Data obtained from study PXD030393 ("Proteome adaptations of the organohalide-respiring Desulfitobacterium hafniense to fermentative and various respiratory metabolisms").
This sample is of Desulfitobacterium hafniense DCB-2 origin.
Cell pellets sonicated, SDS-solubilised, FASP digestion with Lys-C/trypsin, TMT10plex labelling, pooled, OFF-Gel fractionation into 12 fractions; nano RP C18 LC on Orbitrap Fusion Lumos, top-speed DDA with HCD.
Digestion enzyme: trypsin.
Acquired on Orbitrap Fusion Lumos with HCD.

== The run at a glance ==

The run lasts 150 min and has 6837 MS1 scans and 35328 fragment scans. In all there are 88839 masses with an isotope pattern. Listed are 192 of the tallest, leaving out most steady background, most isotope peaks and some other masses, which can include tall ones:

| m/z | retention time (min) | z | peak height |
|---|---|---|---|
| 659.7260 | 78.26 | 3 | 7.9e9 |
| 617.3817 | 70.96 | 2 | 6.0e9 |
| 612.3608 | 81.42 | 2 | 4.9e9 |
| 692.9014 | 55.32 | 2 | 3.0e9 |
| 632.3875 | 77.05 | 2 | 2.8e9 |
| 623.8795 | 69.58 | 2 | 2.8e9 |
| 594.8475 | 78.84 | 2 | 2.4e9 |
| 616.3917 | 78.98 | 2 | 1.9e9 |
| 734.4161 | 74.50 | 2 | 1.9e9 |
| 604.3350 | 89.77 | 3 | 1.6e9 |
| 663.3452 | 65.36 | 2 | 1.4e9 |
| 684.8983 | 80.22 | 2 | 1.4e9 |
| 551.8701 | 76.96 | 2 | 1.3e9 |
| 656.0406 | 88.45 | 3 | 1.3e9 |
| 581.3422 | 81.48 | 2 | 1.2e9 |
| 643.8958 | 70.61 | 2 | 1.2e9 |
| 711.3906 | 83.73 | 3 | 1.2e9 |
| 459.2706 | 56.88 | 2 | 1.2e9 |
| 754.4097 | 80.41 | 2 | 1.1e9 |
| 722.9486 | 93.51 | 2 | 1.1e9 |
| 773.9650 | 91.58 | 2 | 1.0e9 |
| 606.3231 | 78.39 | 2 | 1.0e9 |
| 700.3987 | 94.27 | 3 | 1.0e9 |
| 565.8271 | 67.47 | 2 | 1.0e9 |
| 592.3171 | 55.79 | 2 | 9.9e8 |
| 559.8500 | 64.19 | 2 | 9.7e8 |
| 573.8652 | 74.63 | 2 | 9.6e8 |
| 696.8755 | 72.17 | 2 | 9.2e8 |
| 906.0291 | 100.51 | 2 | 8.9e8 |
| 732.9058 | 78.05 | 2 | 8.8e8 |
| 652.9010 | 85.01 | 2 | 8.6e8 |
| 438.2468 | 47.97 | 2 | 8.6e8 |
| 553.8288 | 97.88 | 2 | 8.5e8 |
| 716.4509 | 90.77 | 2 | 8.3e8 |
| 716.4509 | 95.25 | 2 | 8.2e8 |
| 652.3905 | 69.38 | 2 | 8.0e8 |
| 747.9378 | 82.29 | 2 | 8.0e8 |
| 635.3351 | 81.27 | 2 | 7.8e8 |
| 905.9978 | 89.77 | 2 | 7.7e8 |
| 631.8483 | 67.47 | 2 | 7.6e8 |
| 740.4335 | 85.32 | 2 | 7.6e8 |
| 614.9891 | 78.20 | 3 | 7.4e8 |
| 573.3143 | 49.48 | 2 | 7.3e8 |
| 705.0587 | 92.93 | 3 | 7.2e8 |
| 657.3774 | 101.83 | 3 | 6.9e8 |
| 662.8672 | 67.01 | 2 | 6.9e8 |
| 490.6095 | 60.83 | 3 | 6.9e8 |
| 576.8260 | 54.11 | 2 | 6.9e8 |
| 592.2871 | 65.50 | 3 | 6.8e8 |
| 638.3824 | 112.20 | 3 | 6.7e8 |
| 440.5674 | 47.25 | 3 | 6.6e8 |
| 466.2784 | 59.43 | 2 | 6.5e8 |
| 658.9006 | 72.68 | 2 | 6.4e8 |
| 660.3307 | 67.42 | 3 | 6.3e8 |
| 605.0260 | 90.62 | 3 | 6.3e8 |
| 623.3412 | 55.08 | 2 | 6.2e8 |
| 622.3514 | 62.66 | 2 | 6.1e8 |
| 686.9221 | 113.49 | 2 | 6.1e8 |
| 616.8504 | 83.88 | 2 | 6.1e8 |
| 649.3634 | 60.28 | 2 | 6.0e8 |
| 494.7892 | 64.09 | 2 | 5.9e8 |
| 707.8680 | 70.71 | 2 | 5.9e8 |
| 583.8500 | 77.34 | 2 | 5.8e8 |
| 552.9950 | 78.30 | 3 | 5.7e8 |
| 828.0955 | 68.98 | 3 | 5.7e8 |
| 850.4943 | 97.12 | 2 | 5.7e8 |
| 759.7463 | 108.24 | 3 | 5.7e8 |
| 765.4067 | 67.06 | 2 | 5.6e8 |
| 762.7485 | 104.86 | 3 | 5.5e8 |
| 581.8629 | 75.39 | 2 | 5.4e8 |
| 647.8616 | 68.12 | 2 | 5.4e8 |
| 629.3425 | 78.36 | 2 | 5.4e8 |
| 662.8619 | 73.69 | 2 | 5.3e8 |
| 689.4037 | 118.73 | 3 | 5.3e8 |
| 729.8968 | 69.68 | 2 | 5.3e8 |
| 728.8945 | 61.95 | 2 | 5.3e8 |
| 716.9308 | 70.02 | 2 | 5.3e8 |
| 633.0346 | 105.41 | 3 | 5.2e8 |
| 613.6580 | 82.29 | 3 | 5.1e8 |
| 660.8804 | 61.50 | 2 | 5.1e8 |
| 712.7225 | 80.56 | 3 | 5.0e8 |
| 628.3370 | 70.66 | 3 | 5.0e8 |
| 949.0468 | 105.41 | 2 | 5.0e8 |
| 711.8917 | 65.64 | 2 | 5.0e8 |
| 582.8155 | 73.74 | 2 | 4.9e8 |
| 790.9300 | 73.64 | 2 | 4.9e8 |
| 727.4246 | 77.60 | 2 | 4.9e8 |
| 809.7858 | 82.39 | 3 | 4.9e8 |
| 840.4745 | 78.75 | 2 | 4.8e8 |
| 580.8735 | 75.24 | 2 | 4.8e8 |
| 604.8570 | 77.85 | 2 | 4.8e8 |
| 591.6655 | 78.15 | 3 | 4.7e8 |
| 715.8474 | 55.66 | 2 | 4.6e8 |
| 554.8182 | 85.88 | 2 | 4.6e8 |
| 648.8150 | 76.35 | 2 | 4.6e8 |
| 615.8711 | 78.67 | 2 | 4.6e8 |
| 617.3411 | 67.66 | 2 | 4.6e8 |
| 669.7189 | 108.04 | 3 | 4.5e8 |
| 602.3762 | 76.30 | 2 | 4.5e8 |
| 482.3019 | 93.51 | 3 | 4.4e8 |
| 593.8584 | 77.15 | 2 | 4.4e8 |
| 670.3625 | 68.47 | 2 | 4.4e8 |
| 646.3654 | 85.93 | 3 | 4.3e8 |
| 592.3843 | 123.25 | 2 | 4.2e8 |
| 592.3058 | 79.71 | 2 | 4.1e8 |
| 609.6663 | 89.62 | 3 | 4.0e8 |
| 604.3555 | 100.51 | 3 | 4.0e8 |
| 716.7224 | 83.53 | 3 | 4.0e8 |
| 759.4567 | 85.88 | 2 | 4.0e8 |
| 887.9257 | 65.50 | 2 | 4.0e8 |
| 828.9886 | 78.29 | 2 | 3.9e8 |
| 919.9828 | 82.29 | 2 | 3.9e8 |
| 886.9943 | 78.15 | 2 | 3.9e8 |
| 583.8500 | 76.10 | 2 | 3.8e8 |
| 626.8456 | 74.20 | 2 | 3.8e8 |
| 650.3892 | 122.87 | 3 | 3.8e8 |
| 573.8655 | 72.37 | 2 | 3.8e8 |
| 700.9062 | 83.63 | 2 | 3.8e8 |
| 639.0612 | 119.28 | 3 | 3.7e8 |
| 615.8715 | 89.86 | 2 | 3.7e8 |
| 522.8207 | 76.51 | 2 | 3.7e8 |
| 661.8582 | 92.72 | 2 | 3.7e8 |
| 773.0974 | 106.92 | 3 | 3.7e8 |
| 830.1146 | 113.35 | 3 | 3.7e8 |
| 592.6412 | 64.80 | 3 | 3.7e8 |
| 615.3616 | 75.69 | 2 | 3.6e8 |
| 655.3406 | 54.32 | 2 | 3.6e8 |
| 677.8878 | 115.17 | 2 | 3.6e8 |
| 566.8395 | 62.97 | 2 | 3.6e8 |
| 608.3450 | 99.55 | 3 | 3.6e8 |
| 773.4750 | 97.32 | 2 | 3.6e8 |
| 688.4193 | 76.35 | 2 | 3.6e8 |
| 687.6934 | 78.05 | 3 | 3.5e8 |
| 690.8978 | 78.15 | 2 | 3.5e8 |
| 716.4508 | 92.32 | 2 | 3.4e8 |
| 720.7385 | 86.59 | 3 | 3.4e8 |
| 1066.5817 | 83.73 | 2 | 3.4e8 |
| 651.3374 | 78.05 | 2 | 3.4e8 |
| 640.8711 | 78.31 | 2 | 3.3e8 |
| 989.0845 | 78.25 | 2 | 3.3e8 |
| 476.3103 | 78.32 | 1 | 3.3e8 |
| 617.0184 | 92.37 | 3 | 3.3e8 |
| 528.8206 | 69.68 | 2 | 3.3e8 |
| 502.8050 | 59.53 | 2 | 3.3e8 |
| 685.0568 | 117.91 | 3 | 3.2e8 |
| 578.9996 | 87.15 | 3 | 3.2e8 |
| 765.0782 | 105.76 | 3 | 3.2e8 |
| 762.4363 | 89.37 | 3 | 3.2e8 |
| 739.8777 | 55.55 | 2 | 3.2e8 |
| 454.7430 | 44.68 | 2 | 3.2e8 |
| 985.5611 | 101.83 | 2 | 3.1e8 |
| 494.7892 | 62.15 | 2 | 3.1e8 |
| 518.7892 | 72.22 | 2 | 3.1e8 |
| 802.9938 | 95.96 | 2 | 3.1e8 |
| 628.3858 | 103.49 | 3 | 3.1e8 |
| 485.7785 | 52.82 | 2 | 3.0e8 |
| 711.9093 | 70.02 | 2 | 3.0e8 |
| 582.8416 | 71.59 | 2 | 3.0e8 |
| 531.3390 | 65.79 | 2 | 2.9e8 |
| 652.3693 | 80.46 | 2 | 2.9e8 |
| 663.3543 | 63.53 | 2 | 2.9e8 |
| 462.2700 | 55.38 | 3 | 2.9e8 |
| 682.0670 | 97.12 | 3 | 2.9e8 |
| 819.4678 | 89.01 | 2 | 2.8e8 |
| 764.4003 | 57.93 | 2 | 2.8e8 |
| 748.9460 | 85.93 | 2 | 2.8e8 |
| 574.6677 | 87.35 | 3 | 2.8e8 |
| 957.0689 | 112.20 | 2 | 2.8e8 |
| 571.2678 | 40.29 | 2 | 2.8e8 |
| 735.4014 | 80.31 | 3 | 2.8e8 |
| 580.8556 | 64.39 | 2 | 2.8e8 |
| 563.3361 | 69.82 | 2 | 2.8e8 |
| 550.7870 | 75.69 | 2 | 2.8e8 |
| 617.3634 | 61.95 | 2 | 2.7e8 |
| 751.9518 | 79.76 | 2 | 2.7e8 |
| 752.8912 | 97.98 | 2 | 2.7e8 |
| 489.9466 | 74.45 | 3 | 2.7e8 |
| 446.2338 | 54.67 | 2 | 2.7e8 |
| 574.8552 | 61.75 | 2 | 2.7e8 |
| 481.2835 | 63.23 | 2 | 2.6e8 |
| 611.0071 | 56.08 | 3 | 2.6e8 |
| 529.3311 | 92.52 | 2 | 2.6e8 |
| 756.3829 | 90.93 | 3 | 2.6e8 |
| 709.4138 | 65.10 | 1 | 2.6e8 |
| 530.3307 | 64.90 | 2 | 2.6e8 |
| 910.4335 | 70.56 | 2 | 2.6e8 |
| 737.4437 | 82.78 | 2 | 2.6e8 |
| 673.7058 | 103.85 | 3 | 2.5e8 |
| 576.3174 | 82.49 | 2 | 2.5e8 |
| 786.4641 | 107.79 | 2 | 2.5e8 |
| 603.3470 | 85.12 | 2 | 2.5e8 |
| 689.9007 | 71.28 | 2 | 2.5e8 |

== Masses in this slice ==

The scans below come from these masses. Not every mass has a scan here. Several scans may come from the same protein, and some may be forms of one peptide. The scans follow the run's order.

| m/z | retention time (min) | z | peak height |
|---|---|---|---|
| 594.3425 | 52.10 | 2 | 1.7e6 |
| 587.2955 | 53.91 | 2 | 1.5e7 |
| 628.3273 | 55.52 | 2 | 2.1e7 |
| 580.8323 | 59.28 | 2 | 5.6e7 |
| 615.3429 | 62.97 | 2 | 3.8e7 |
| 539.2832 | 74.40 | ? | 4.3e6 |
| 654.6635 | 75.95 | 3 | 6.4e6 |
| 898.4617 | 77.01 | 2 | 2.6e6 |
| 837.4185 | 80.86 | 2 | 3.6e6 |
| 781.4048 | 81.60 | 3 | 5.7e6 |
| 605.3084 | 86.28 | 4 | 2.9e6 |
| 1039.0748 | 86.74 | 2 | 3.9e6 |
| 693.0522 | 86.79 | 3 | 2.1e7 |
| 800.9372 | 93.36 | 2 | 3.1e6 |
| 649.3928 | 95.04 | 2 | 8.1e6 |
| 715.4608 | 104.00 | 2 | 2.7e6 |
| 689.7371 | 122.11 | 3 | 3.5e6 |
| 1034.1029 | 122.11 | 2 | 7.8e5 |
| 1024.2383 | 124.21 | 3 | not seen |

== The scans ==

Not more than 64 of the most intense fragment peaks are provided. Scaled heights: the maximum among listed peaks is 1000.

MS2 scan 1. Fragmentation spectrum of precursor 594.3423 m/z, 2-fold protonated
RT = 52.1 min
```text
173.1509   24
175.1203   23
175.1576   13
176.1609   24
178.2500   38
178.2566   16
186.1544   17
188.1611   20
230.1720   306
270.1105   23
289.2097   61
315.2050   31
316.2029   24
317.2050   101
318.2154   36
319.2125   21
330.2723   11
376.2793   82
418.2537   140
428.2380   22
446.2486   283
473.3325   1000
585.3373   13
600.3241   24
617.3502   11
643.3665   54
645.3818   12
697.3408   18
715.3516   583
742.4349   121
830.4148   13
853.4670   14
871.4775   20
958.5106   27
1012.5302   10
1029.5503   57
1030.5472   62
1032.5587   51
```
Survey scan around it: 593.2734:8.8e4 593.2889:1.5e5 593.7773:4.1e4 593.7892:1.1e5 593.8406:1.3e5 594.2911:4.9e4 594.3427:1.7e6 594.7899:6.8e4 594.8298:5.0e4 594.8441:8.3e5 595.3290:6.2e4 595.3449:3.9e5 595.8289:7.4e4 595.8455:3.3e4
Assignment: [TMT6plex]-SEPGDPK[TMT6plex], firm
Fragment annotation: y2 = 473.33, b5 = 715.35, cleaved tag = 230.17, b2 = 446.25, a2 = 418.25, y5 = 742.43, b1 = 317.21, y1 = 376.28, a1 = 289.21, b4 = 600.32, internal PGD = 270.11, b2-H2O = 428.24, y6 = 871.48, b5-H2O = 697.34, y6-H2O = 853.47, precursor-H2O 2+ = 585.34, y4 = 645.38

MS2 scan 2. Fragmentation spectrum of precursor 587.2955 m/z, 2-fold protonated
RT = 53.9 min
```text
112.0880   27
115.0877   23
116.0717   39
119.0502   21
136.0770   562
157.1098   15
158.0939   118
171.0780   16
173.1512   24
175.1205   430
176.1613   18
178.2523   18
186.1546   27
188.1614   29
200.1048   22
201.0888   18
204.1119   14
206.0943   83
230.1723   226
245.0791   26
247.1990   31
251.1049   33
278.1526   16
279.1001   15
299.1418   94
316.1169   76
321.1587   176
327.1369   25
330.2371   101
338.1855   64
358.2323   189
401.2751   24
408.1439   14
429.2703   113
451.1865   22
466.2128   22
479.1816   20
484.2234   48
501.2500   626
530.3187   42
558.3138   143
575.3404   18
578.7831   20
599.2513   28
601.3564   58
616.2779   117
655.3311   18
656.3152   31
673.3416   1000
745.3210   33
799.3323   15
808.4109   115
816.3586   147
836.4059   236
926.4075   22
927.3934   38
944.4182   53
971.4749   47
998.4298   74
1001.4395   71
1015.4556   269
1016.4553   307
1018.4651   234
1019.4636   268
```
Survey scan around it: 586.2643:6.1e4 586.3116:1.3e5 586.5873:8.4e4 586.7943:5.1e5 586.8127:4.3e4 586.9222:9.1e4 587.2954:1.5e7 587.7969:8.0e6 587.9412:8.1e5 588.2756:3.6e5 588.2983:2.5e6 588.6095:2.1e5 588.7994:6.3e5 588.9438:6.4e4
Assignment: [TMT6plex]-QAEDYYR, firm
Fragment annotation: b4 = 673.34, y3 = 501.25, immonium Y = 136.08, y1 = 175.12, b5 = 836.41, cleaved tag = 230.17, b1 = 358.23, y2-NH3 = 321.16, y6 = 816.36, b3 = 558.31, y1-NH3 = 158.09, y4 = 616.28, a5 = 808.41, b2 = 429.27, a1 = 330.24, internal YY-CO = 299.14, internal AED = 316.12, y2 = 338.19, y3-NH3 = 484.22, a3 = 530.32, internal DY-CO = 251.10, y5 = 745.32, b4-NH3 = 656.32, y4-NH3 = 599.25, immonium R-NH3 = 112.09, internal ED = 245.08, internal YY = 327.14, a2 = 401.28, precursor-NH3 2+ = 578.78, internal AEDY = 479.18, internal AE = 201.09, b4-H2O = 655.33, y6-NH3 = 799.33, y1-H2O = 157.11, internal DY = 279.10, internal EDY = 408.14

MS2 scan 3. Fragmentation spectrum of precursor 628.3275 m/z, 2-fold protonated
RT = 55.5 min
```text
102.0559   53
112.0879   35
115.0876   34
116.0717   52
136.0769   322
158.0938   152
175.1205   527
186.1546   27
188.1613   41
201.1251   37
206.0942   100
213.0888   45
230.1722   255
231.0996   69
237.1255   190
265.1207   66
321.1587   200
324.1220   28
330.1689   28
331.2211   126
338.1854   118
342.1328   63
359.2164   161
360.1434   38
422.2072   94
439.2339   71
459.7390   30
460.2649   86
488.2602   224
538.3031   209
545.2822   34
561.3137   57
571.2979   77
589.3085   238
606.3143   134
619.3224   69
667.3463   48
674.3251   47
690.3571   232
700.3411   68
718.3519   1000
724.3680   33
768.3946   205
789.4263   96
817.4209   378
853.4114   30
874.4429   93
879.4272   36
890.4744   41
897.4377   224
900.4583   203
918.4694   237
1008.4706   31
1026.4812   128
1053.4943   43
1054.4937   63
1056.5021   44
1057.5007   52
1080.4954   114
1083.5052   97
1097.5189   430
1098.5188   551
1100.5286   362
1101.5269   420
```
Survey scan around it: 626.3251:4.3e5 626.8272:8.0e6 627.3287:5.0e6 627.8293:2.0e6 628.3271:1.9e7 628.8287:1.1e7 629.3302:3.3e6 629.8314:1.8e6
Assignment: [TMT6plex]-EETEVTYR, firm
Fragment annotation: b4 = 718.35, y1 = 175.12, b5 = 817.42, immonium Y = 136.08, cleaved tag = 230.17, b3 = 589.31, b6 = 918.47, a4 = 690.36, y7 = 897.44, b2 = 488.26, y4 = 538.30, y6 = 768.39, b6-H2O = 900.46, y2-NH3 = 321.16, internal TY-CO = 237.13, b1 = 359.22, y1-NH3 = 158.09, a1 = 331.22, y2 = 338.19, a5 = 789.43, y3-NH3 = 422.21, a2 = 460.26, b3-H2O = 571.30, y3 = 439.23, internal ET = 231.10, precursor-H2O 2+ = 619.32, b4-H2O = 700.34, internal TY = 265.12, internal ETE-H2O = 342.13, a3 = 561.31, immonium E = 102.06, y5 = 667.35, internal ET-H2O = 213.09, a6 = 890.47, internal ETE = 360.14, internal VT = 201.13, y7-H2O = 879.43, immonium R-NH3 = 112.09, internal TEV = 330.17

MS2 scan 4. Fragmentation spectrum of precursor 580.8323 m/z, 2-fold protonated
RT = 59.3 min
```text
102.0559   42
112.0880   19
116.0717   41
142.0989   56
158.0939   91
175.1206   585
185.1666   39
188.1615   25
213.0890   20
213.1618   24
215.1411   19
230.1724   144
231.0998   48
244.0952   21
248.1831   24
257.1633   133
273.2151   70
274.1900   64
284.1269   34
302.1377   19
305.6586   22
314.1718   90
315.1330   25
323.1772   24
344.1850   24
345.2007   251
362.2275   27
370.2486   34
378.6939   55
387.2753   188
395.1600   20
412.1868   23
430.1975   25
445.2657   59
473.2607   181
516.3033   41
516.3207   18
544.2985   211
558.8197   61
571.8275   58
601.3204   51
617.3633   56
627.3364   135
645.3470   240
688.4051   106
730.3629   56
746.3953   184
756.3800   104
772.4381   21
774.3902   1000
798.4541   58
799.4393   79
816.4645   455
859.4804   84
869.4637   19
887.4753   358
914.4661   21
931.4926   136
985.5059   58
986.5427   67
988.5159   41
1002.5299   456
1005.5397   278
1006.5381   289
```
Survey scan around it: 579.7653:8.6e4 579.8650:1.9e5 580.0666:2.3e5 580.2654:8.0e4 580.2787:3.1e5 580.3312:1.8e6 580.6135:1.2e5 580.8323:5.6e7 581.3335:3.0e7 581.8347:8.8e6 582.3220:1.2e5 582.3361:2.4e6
Assignment: [TMT6plex]-DQATEIVR, firm
Fragment annotation: b5 = 774.39, y1 = 175.12, y7 = 816.46, b6 = 887.48, b1 = 345.20, b4 = 645.35, b3 = 544.30, y3 = 387.28, a5 = 746.40, b2 = 473.26, cleaved tag = 230.17, b4-H2O = 627.34, y2-NH3 = 257.16, y6 = 688.41, b5-H2O = 756.38, y1-NH3 = 158.09, a6 = 859.48, y7-NH3 = 799.44, b7 = 986.54, y2 = 274.19, a2 = 445.27, precursor-H2O 2+ = 571.83, y7-H2O = 798.45, y5 = 617.36, internal TE = 231.10, immonium E = 102.06, a3 = 516.30, internal IV-CO = 185.17, internal ATE-H2O = 284.13, y3-NH3 = 370.25, internal QATE = 430.20, internal IV = 213.16, internal TEI = 344.19, internal TE-H2O = 213.09, internal ATE = 302.14, b6-H2O = 869.46, immonium R-NH3 = 112.09, y4 = 516.32

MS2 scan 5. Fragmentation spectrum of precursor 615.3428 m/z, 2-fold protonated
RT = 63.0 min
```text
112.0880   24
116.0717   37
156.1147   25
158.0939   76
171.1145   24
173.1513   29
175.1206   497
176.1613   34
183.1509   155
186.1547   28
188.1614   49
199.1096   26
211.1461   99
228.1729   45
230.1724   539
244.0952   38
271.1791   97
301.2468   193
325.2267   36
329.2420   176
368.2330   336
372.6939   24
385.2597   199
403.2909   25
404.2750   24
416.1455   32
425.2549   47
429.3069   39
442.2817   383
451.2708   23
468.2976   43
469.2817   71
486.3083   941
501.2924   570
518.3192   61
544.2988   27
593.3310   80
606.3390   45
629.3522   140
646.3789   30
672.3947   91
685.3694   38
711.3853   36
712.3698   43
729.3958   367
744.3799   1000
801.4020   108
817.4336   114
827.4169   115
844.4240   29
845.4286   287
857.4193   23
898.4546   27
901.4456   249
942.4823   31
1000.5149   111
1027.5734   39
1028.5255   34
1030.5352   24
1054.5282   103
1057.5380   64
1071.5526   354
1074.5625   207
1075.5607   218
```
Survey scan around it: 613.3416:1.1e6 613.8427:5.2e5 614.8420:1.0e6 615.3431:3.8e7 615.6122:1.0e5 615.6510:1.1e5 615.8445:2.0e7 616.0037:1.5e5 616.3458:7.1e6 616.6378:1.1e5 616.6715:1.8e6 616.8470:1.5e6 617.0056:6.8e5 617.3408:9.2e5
Assignment: [TMT6plex]-VGDQDTPLR, firm
Fragment annotation: b5 = 744.38, y4 = 486.31, b3 = 501.29, cleaved tag = 230.17, y1 = 175.12, y6 = 729.40, y3-NH3 = 368.23, b6 = 845.43, y8 = 901.45, y3 = 385.26, a1 = 301.25, b1 = 329.24, internal PL-CO = 183.15, b4 = 629.35, b6-H2O = 827.42, a6 = 817.43, internal PL = 211.15, y2-NH3 = 271.18, y1-NH3 = 158.09, y4-NH3 = 469.28, precursor-H2O 2+ = 606.34, y4-H2O = 468.30, y6-NH3 = 712.37, internal DQ = 244.10, y6-H2O = 711.39, internal GDQD = 416.15, b7 = 942.48, y7 = 844.42, internal TP = 199.11, internal TP-CO = 171.11, immonium R-NH3 = 112.09

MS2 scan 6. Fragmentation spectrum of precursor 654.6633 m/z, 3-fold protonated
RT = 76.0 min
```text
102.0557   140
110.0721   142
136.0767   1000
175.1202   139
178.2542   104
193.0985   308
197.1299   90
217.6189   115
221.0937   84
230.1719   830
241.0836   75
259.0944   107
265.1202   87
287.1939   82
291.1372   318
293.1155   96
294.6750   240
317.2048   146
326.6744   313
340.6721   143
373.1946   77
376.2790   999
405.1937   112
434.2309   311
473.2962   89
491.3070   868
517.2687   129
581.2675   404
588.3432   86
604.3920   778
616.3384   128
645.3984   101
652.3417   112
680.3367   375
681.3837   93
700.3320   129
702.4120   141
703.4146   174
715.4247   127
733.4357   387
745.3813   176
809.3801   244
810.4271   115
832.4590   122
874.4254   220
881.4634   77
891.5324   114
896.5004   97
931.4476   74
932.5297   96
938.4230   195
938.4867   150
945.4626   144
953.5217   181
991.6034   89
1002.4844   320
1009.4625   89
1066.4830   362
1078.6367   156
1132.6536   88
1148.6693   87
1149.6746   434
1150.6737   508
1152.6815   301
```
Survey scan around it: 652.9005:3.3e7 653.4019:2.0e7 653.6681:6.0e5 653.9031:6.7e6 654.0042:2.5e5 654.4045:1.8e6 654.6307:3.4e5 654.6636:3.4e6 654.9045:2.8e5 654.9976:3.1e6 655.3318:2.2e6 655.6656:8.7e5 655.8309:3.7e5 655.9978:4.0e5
Assignment: [TMT6plex]-GM[Oxidation]M[Oxidation]VEEAGYELDK[TMT6plex], firm
Fragment annotation: immonium Y = 136.08, y1 = 376.28, y2 = 491.31, cleaved tag = 230.17, y3 = 604.39, b3 = 581.27, y4 = 733.44, b4 = 680.34, b8 = 1066.48, b8-CH4SO = 1002.48, b2 = 434.23, internal GY-CO = 193.10, b5 = 809.38, b6-CH4SO = 874.43, b6 = 938.42, y6 = 953.52, b5-CH4SO = 745.38, b7-CH4SO = 945.46, immonium E = 102.06, b3-CH4SO = 517.27, b4-CH4SO = 616.34, y4-H2O = 715.42, a4 = 652.34, internal EE = 259.09, y5 = 896.50, internal YE = 293.12, y2-H2O = 473.30, b7 = 1009.46, internal YE-CO = 265.12, internal GY = 221.09, b1 = 287.19, internal EE-H2O = 241.08

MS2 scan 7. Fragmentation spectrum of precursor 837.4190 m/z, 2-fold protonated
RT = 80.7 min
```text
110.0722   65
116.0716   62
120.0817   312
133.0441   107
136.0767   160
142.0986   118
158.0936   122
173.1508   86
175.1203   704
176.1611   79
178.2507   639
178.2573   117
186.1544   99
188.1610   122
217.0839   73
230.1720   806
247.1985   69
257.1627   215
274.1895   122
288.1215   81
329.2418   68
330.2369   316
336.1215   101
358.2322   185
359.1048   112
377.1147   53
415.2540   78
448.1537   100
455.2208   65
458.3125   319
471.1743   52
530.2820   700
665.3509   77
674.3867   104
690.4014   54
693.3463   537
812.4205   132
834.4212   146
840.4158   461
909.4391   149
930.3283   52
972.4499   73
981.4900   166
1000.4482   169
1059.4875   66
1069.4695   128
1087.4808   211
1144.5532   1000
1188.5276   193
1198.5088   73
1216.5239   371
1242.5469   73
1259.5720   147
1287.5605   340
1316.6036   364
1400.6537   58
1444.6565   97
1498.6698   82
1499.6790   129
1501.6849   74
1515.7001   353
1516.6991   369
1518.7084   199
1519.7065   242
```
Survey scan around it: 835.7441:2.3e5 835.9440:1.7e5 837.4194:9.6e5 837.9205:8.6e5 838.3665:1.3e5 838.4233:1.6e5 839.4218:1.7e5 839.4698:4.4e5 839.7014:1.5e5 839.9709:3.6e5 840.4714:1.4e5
Assignment: [TMT6plex]-QGDYFC[Carbamidomethyl]SEAIVR, firm
Fragment annotation: y9 = 1144.55, cleaved tag = 230.17, y1 = 175.12, b3 = 530.28, b4 = 693.35, b5 = 840.42, b8 = 1216.52, y11 = 1316.60, b9 = 1287.56, y4 = 458.31, a1 = 330.24, immonium F = 120.08, y2-NH3 = 257.16, b7 = 1087.48, a8 = 1188.53, b1 = 358.23, b6 = 1000.45, y8 = 981.49, immonium Y = 136.08, y10 = 1259.57, y7 = 834.42, a5 = 812.42, b7-H2O = 1069.47, y1-NH3 = 158.09, y2 = 274.19, internal C[Carbamidomethyl]SE-H2O = 359.10, immonium C(cam) = 133.04, y6 = 674.39, internal GDY = 336.12, internal C[Carbamidomethyl]SEA = 448.15, internal SEA = 288.12, b2 = 415.25, a4 = 665.35, y10-NH3 = 1242.55, internal SE = 217.08, b8-H2O = 1198.51, a6 = 972.45, a7 = 1059.49, b10 = 1400.65, internal C[Carbamidomethyl]SE = 377.11, internal YFC[Carbamidomethyl] = 471.17

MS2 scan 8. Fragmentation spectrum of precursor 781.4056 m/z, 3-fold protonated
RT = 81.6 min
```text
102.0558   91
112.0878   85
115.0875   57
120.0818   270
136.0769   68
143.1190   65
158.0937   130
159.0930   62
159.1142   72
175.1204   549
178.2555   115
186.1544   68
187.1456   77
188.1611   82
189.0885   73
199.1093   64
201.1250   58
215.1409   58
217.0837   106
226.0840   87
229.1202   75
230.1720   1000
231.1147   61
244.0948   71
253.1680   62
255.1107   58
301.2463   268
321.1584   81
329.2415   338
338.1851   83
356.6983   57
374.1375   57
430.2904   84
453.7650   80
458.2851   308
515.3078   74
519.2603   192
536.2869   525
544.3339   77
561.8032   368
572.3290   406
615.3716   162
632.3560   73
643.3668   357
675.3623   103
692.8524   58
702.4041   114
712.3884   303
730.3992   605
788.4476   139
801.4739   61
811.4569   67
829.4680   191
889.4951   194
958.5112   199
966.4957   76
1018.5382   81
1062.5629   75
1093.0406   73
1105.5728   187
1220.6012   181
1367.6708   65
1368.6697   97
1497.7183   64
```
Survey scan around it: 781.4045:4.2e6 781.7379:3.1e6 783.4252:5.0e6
Assignment: [TMT6plex]-VENASVEFDSETLRPTYR, firm
Fragment annotation: cleaved tag = 230.17, b5 = 730.40, y1 = 175.12, y4 = 536.29, b3 = 572.33, y9 2+ = 561.80, b4 = 643.37, b1 = 329.24, b2 = 458.29, b5-H2O = 712.39, immonium F = 120.08, a1 = 301.25, b7 = 958.51, y7-NH3 = 889.50, y4-NH3 = 519.26, b6 = 829.47, b8 = 1105.57, b9 = 1220.60, a4 = 615.37, y6-NH3 = 788.45, y1-NH3 = 158.09, a5 = 702.40, internal SE = 217.08, y5-NH3 = 675.36, y11-NH3 iso1 = 1368.67, immonium E = 102.06, internal EN-H2O = 226.08, immonium R-NH3 = 112.09, a2 = 430.29, y2 = 338.19, y2-NH3 = 321.16, y8-NH3 = 1018.54, y7 2+ = 453.77, internal TL-CO = 187.15, a3 = 544.33, internal VE = 229.12, internal SE-CO = 189.09, internal EN = 244.09, immonium Y = 136.08, b6-H2O = 811.46, y11-NH3 = 1367.67, internal PT = 199.11, a6 = 801.47, internal TL = 215.14, y11 2+ = 692.85, internal VE-CO = 201.13

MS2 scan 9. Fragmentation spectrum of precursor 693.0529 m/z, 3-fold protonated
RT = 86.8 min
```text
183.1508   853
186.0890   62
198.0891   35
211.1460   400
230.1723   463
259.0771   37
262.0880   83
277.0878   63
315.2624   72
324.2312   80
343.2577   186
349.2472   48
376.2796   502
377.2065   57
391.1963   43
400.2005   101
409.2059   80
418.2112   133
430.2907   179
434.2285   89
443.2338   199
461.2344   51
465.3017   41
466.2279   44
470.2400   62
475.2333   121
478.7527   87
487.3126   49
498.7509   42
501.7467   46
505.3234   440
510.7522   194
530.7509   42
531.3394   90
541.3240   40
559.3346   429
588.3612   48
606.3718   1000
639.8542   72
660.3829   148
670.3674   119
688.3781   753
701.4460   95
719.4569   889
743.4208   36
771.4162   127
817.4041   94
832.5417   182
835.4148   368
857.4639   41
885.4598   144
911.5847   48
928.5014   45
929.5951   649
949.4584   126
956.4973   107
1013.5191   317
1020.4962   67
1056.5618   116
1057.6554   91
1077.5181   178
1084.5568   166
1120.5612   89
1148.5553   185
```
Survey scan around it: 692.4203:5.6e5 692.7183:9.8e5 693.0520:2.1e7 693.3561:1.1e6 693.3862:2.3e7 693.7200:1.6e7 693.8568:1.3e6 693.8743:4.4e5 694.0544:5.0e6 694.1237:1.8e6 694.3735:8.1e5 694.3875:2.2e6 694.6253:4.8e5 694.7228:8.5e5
Assignment: [TMT6plex]-LSEEM[Oxidation]NAGAPILTEK[TMT6plex], firm
Fragment annotation: y3 = 606.37, y4 = 719.46, internal PI-CO = 183.15, b4 = 688.38, y6 = 929.60, y1 = 376.28, cleaved tag = 230.17, y2 = 505.32, b3 = 559.33, internal PI = 211.15, b5 = 835.41, b8-CH4SO = 1013.52, b1 = 343.26, b9 = 1148.56, y5 = 832.54, b2 = 430.29, b8 = 1077.52, b9-CH4SO = 1084.56, a4 = 660.38, b6-CH4SO = 885.46, b5-CH4SO = 771.42, b6 = 949.46, b4-H2O = 670.37, b7-CH4SO = 956.50, y4-H2O = 701.45, b5-H2O = 817.40, y8 = 1057.66, a3 = 531.34, a9 = 1120.56, internal M[Oxidation]N = 262.09, internal PIL = 324.23, a1 = 315.26, b7 = 1020.50, internal EM[Oxidation] = 277.09, internal NA = 186.09, y2-H2O = 487.31, y6-H2O = 911.58, y3-H2O = 588.36, y6 2+ = 465.30, b3-H2O = 541.32, internal EM[Oxidation]-H2O = 259.08

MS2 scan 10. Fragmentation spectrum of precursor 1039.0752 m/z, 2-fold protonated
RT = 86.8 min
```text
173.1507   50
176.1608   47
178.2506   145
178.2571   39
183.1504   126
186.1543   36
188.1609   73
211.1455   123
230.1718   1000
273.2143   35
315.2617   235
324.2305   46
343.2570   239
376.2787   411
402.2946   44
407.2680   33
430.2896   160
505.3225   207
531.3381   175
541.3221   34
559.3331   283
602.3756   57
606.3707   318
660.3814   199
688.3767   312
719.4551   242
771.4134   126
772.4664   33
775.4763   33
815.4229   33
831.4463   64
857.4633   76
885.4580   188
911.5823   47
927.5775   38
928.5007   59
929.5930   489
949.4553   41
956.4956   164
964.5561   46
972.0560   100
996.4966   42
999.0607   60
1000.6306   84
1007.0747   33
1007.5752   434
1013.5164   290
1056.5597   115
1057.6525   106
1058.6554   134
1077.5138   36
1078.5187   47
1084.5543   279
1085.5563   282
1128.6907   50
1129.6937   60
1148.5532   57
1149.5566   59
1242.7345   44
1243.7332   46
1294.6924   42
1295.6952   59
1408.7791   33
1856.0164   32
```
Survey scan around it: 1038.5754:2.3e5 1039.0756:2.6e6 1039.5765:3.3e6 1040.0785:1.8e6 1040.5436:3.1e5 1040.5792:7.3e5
The same neutral mass as scan 9, in a different charge state and at about the same time. The peaks in common include scan 9's b8, b9, y1, y2, y3, y4, y6 and y8.
Assignment: [TMT6plex]-LSEEM[Oxidation]NAGAPILTEK[TMT6plex], firm
Fragment annotation: cleaved tag = 230.17, y6 = 929.59, y1 = 376.28, y3 = 606.37, b4 = 688.38, b8-CH4SO = 1013.52, b3 = 559.33, b9-CH4SO iso1 = 1085.56, b9-CH4SO = 1084.55, y4 = 719.46, b1 = 343.26, a1 = 315.26, y2 = 505.32, a4 = 660.38, b6-CH4SO = 885.46, a3 = 531.34, b7-CH4SO = 956.50, b2 = 430.29, y8 iso1 = 1058.66, b5-CH4SO = 771.41, internal PI-CO = 183.15, internal PI = 211.15, y8 = 1057.65, y7 = 1000.63, y9 iso1 = 1129.69, b11-CH4SO iso1 = 1295.70, b9 iso1 = 1149.56, b9 = 1148.55, y9 = 1128.69, y6-H2O = 911.58, b8 iso1 = 1078.52, y10 iso1 = 1243.73, internal PIL = 324.23, a2 = 402.29, y10 = 1242.73, b11-CH4SO = 1294.69, b6 = 949.46, b8 = 1077.51, b3-H2O = 541.32, y13-H2O 2+ = 815.42, precursor-CH4SO 2+ = 1007.07

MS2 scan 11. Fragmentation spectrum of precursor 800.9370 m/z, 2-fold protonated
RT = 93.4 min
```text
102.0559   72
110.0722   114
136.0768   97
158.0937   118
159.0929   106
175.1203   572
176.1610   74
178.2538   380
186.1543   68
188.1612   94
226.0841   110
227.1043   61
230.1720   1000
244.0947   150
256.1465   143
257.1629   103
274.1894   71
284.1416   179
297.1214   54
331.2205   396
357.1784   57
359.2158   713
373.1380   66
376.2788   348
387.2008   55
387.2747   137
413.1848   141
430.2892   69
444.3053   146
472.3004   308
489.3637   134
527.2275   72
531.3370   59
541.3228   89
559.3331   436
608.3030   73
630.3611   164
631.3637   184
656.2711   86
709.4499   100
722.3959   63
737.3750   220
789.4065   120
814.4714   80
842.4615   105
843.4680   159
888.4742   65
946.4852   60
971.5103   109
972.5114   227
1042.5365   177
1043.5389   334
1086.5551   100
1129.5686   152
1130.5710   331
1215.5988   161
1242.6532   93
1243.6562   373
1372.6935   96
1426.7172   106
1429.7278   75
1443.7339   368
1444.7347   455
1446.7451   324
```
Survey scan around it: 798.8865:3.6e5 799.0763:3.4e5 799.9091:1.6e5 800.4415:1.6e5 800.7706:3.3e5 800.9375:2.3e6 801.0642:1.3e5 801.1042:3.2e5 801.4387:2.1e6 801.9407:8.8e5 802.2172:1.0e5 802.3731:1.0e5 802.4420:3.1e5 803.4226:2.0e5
Assignment: [TMT6plex]-EISPWENELVR, firm
Fragment annotation: cleaved tag = 230.17, b1 = 359.22, y1 = 175.12, b3 = 559.33, a1 = 331.22, b2 = 472.30, y8 = 1042.54, y5 = 630.36, y9 = 1129.57, a2 = 444.31, internal PWE = 413.18, y3 = 387.27, y1-NH3 = 158.09, b6 = 971.51, immonium W = 159.09, b5 = 842.46, y2-NH3 = 257.16, y10 = 1242.65, b3-H2O = 541.32, internal PWENE = 656.27, a5 = 814.47, internal PWEN = 527.23, immonium E = 102.06, y2 = 274.19, internal ENE = 373.14, a3 = 531.34, internal NEL = 357.18

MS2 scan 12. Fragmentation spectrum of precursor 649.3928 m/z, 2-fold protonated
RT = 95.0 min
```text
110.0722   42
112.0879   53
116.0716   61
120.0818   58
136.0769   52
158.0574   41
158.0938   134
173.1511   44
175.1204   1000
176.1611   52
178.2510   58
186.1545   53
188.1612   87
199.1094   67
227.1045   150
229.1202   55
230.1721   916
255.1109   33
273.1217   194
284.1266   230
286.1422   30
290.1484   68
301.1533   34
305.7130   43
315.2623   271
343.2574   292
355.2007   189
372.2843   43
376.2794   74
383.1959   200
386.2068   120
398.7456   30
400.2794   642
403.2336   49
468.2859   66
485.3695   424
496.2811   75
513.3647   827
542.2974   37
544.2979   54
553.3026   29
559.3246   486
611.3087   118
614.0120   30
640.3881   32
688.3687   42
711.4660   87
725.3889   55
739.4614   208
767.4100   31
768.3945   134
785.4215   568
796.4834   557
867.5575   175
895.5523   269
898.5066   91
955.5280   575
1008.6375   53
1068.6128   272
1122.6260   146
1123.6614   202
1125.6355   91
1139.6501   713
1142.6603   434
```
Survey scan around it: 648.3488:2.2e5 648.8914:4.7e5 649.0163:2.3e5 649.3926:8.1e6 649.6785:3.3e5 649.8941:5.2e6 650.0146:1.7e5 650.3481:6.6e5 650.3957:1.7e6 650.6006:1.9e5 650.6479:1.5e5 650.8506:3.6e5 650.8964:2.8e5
Assignment: [TMT6plex]-LGLPEGVLDR, firm
Fragment annotation: y1 = 175.12, cleaved tag = 230.17, b3 = 513.36, b2 = 400.28, y9 = 955.53, y7 = 785.42, b6 = 796.48, y5 = 559.32, a3 = 485.37, b1 = 343.26, a1 = 315.26, b7 = 895.55, internal PEG = 284.13, b5 = 739.46, b9 = 1123.66, internal PEGV = 383.20, y2-NH3 = 273.12, a7 = 867.56, internal PE = 227.10, y7-NH3 = 768.39, y1-NH3 = 158.09, y3-NH3 = 386.21, internal PEGVLD = 611.31, y8 = 898.51, a5 = 711.47, internal PEGVL = 496.28, y2 = 290.15, internal PE-CO = 199.11, internal LD = 229.12, b8 = 1008.64, immonium R-NH3 = 112.09, y3 = 403.23, a2 = 372.28, y6 = 688.37, y5-NH3 = 542.30, precursor-H2O 2+ = 640.39, y7-H2O = 767.41, internal EGV = 286.14

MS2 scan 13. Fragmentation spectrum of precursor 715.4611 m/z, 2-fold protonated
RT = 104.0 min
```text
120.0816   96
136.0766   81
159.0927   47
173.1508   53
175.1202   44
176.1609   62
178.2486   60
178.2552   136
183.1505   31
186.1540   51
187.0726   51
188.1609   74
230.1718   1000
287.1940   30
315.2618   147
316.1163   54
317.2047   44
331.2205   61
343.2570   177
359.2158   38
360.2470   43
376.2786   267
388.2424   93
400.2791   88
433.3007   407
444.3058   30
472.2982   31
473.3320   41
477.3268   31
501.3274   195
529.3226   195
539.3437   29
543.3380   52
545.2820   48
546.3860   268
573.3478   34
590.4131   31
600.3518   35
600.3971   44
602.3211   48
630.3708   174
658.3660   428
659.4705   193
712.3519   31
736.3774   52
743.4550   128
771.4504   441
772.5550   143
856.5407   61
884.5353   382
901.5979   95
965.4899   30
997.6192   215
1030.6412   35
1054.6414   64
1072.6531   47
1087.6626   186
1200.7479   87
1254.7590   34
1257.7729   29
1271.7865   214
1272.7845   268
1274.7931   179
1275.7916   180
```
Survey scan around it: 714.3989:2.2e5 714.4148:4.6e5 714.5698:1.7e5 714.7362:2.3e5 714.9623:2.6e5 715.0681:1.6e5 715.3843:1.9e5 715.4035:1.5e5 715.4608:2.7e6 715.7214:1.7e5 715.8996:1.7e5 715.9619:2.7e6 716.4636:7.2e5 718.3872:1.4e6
Assignment: [TMT6plex]-LGEELLLGK[TMT6plex], firm
Fragment annotation: cleaved tag = 230.17, b5 = 771.45, b4 = 658.37, y2 = 433.30, b6 = 884.54, y3 = 546.39, y1 = 376.28, b7 = 997.62, a3 = 501.33, b3 = 529.32, y4 = 659.47, y8 = 1087.66, b1 = 343.26, a4 = 630.37, a1 = 315.26, y5 = 772.56, a5 = 743.46, y6 = 901.60, b2 = 400.28, b8 = 1054.64, a6 = 856.54, internal GEE = 316.12, internal GE = 187.07, y7 = 1030.64

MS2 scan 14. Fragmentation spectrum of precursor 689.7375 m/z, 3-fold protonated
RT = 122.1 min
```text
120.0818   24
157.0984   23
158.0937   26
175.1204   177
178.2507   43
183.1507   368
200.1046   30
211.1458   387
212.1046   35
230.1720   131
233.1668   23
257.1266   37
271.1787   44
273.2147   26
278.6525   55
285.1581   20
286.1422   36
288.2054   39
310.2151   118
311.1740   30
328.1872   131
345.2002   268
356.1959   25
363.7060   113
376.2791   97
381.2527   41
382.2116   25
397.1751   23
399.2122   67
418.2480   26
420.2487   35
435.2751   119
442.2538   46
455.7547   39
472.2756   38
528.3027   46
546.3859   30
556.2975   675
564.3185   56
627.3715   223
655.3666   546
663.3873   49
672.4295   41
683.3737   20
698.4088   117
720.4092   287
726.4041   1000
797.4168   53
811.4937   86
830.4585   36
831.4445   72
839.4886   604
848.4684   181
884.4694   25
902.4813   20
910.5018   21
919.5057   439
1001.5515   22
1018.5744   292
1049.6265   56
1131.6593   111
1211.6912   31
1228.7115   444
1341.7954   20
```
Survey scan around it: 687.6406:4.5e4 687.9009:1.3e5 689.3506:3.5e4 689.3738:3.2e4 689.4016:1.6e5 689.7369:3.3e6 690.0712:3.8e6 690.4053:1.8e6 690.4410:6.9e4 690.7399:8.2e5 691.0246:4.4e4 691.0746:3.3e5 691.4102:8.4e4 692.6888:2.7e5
Assignment: [TMT6plex]-DPNVALPLVAQGVEFLR, firm
Fragment annotation: b5 = 726.40, b3 = 556.30, b6 = 839.49, b4 = 655.37, y11 = 1228.71, y8 = 919.51, internal LP = 211.15, internal LP-CO = 183.15, y9 = 1018.57, y6 = 720.41, b1 = 345.20, a4 = 627.37, y7 = 848.47, y1 = 175.12, cleaved tag = 230.17, y3 = 435.28, internal PLV = 310.22, y13-NH3 2+ = 698.41, y10 = 1131.66, a6 = 811.49, y7-NH3 = 831.44, b8 = 1049.63, y4 = 564.32, y5 = 663.39, b2 = 442.25, a3 = 528.30, y2-NH3 = 271.18, internal VALP = 381.25, y2 = 288.21, internal AQG = 257.13, internal GVE = 286.14, y7-H2O = 830.46, internal PN = 212.10, y11-NH3 = 1211.69, internal PNV = 311.17, internal AQ = 200.10, y3-NH3 = 418.25, y1-NH3 = 158.09, internal PNVA = 382.21, internal VAQG = 356.20, immonium F = 120.08, internal GV = 157.10, y9-NH3 = 1001.55, y8-NH3 = 902.48, y12 = 1341.80, internal NVA = 285.16

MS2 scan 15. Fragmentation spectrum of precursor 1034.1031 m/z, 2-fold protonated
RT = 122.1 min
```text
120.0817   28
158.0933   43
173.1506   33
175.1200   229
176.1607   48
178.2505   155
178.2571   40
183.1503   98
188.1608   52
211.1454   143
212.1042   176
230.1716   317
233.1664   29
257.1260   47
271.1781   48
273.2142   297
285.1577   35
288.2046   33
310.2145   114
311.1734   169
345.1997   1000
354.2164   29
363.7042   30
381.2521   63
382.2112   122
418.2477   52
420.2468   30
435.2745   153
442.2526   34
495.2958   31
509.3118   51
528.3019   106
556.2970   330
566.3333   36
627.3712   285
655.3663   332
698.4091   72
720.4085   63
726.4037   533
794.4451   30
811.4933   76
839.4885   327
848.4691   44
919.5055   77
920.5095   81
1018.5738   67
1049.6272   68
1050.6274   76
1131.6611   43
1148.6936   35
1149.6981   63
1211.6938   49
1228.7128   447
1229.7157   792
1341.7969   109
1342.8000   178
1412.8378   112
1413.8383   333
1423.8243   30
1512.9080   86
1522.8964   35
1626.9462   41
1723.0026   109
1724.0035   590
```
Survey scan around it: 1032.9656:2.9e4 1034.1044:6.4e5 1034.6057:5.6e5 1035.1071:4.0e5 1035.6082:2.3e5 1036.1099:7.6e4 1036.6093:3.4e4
The same neutral mass as scan 14, at another charge and at about the same time. Recurring here: that scan's y3, y6, y7, y8, y9, y10, y11 and y12.
Assignment: [TMT6plex]-DPNVALPLVAQGVEFLR, firm
Fragment annotation: b1 = 345.20, b5 = 726.40, y11 = 1228.71, b4 = 655.37, b3 = 556.30, b6 = 839.49, cleaved tag = 230.17, a4 = 627.37, y1 = 175.12, y12 iso1 = 1342.80, internal PN = 212.10, internal PNV = 311.17, y3 = 435.27, internal LP = 211.15, internal PNVA = 382.21, internal PLV = 310.21, y13 = 1412.84, y16 = 1723.00, y12 = 1341.80, a3 = 528.30, internal LP-CO = 183.15, y8 iso1 = 920.51, y8 = 919.51, a6 = 811.49, b8 iso1 = 1050.63, y13-NH3 2+ = 698.41, b8 = 1049.63, y9 = 1018.57, y6 = 720.41, internal VALP = 381.25, y3-NH3 = 418.25, internal PLVAQ = 509.31, y11-NH3 = 1211.69, y2-NH3 = 271.18, internal AQG = 257.13, y7 = 848.47, y10 = 1131.66, y1-NH3 = 158.09, y10 2+ = 566.33, internal NVA = 285.16, b9 = 1148.69, b2 = 442.25, y2 = 288.20, internal PNVAL = 495.30, immonium F = 120.08

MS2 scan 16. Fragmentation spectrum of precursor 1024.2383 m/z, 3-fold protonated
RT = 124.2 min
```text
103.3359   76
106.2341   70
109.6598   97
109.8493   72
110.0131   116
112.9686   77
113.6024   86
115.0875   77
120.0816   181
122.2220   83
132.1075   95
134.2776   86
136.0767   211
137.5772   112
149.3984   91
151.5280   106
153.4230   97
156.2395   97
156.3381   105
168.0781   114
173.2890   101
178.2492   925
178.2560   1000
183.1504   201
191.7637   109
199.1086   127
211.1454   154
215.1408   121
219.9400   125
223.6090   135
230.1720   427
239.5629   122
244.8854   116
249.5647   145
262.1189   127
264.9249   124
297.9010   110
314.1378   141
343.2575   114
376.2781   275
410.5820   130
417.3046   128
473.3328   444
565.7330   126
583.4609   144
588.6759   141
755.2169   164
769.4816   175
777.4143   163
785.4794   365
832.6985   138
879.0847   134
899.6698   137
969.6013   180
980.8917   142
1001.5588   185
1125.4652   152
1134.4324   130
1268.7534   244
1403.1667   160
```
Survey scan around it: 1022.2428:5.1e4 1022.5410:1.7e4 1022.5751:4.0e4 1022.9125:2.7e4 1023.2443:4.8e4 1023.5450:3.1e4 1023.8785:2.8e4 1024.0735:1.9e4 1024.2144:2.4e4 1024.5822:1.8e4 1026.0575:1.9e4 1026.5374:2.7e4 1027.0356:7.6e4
Assignment: [TMT6plex]-LAQGLGISLGELLGEEM[Oxidation]LSEPQSPK[TMT6plex], good
Fragment annotation: y2 = 473.33, cleaved tag = 230.17, y5 = 785.48, y1 = 376.28, b11 = 1268.75, y7 = 1001.56, b8 = 969.60, b6 = 769.48, b1 = 343.26

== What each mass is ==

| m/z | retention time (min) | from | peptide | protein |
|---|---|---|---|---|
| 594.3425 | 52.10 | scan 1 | [TMT6plex]-SEPGDPK[TMT6plex] | C_GCAxxG_C_C family protein (B8G142) |
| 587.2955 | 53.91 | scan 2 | [TMT6plex]-QAEDYYR | C_GCAxxG_C_C family protein (B8G142) |
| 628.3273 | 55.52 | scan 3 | [TMT6plex]-EETEVTYR | rnc |
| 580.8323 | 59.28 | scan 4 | [TMT6plex]-DQATEIVR | mutS2 |
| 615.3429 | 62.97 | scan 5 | [TMT6plex]-VGDQDTPLR | mutS2 |
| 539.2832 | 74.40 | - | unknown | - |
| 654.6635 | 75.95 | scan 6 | [TMT6plex]-GM[Oxidation]M[Oxidation]VEEAGYELDK[TMT6plex] | mutS2 |
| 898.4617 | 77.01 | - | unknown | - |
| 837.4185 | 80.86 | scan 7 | [TMT6plex]-QGDYFC[Carbamidomethyl]SEAIVR | C_GCAxxG_C_C family protein (B8G142) |
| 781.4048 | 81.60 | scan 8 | [TMT6plex]-VENASVEFDSETLRPTYR | mutS2 |
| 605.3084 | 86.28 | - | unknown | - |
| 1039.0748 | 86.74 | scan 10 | [TMT6plex]-LSEEM[Oxidation]NAGAPILTEK[TMT6plex] | mutS2 |
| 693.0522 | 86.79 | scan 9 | [TMT6plex]-LSEEM[Oxidation]NAGAPILTEK[TMT6plex] | mutS2 |
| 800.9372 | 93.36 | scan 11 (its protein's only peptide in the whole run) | [TMT6plex]-EISPWENELVR | Transposase (B8FR56) (rests on one peptide) |
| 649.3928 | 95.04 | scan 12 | [TMT6plex]-LGLPEGVLDR | mutS2 |
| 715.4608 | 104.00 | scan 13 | [TMT6plex]-LGEELLLGK[TMT6plex] | rnc |
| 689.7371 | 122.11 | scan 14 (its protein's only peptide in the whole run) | [TMT6plex]-DPNVALPLVAQGVEFLR | ATP:corrinoid adenosyltransferase BtuR/CobO/CobP (B8G245) (rests on one peptide) |
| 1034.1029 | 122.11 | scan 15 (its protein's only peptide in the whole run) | [TMT6plex]-DPNVALPLVAQGVEFLR | ATP:corrinoid adenosyltransferase BtuR/CobO/CobP (B8G245) (rests on one peptide) |
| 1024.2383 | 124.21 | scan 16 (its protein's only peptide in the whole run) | [TMT6plex]-LAQGLGISLGELLGEEM[Oxidation]LSEPQSPK[TMT6plex] | Transcriptional regulator, XRE family (B8FPS8) (rests on one peptide) |

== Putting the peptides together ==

- Scans 1, 2 and 7: 3 peptides of C_GCAxxG_C_C family protein (Dhaf_1199, B8G142). These scans cover residues 22-40 and 89-95 of its 160 residues.
- Scans 3 and 13: 2 peptides of Ribonuclease 3 (rnc, B8FRR9). These scans cover residues 126-134 and 202-209 of its 262 residues.
- Scans 4, 5, 6, 8, 9, 10 and 12: 6 peptides of Endonuclease MutS2 (mutS2, B8G0M9). These scans cover residues 284-298, 461-478, 496-505, 572-579, 620-628 and 718-730 of its 789 residues.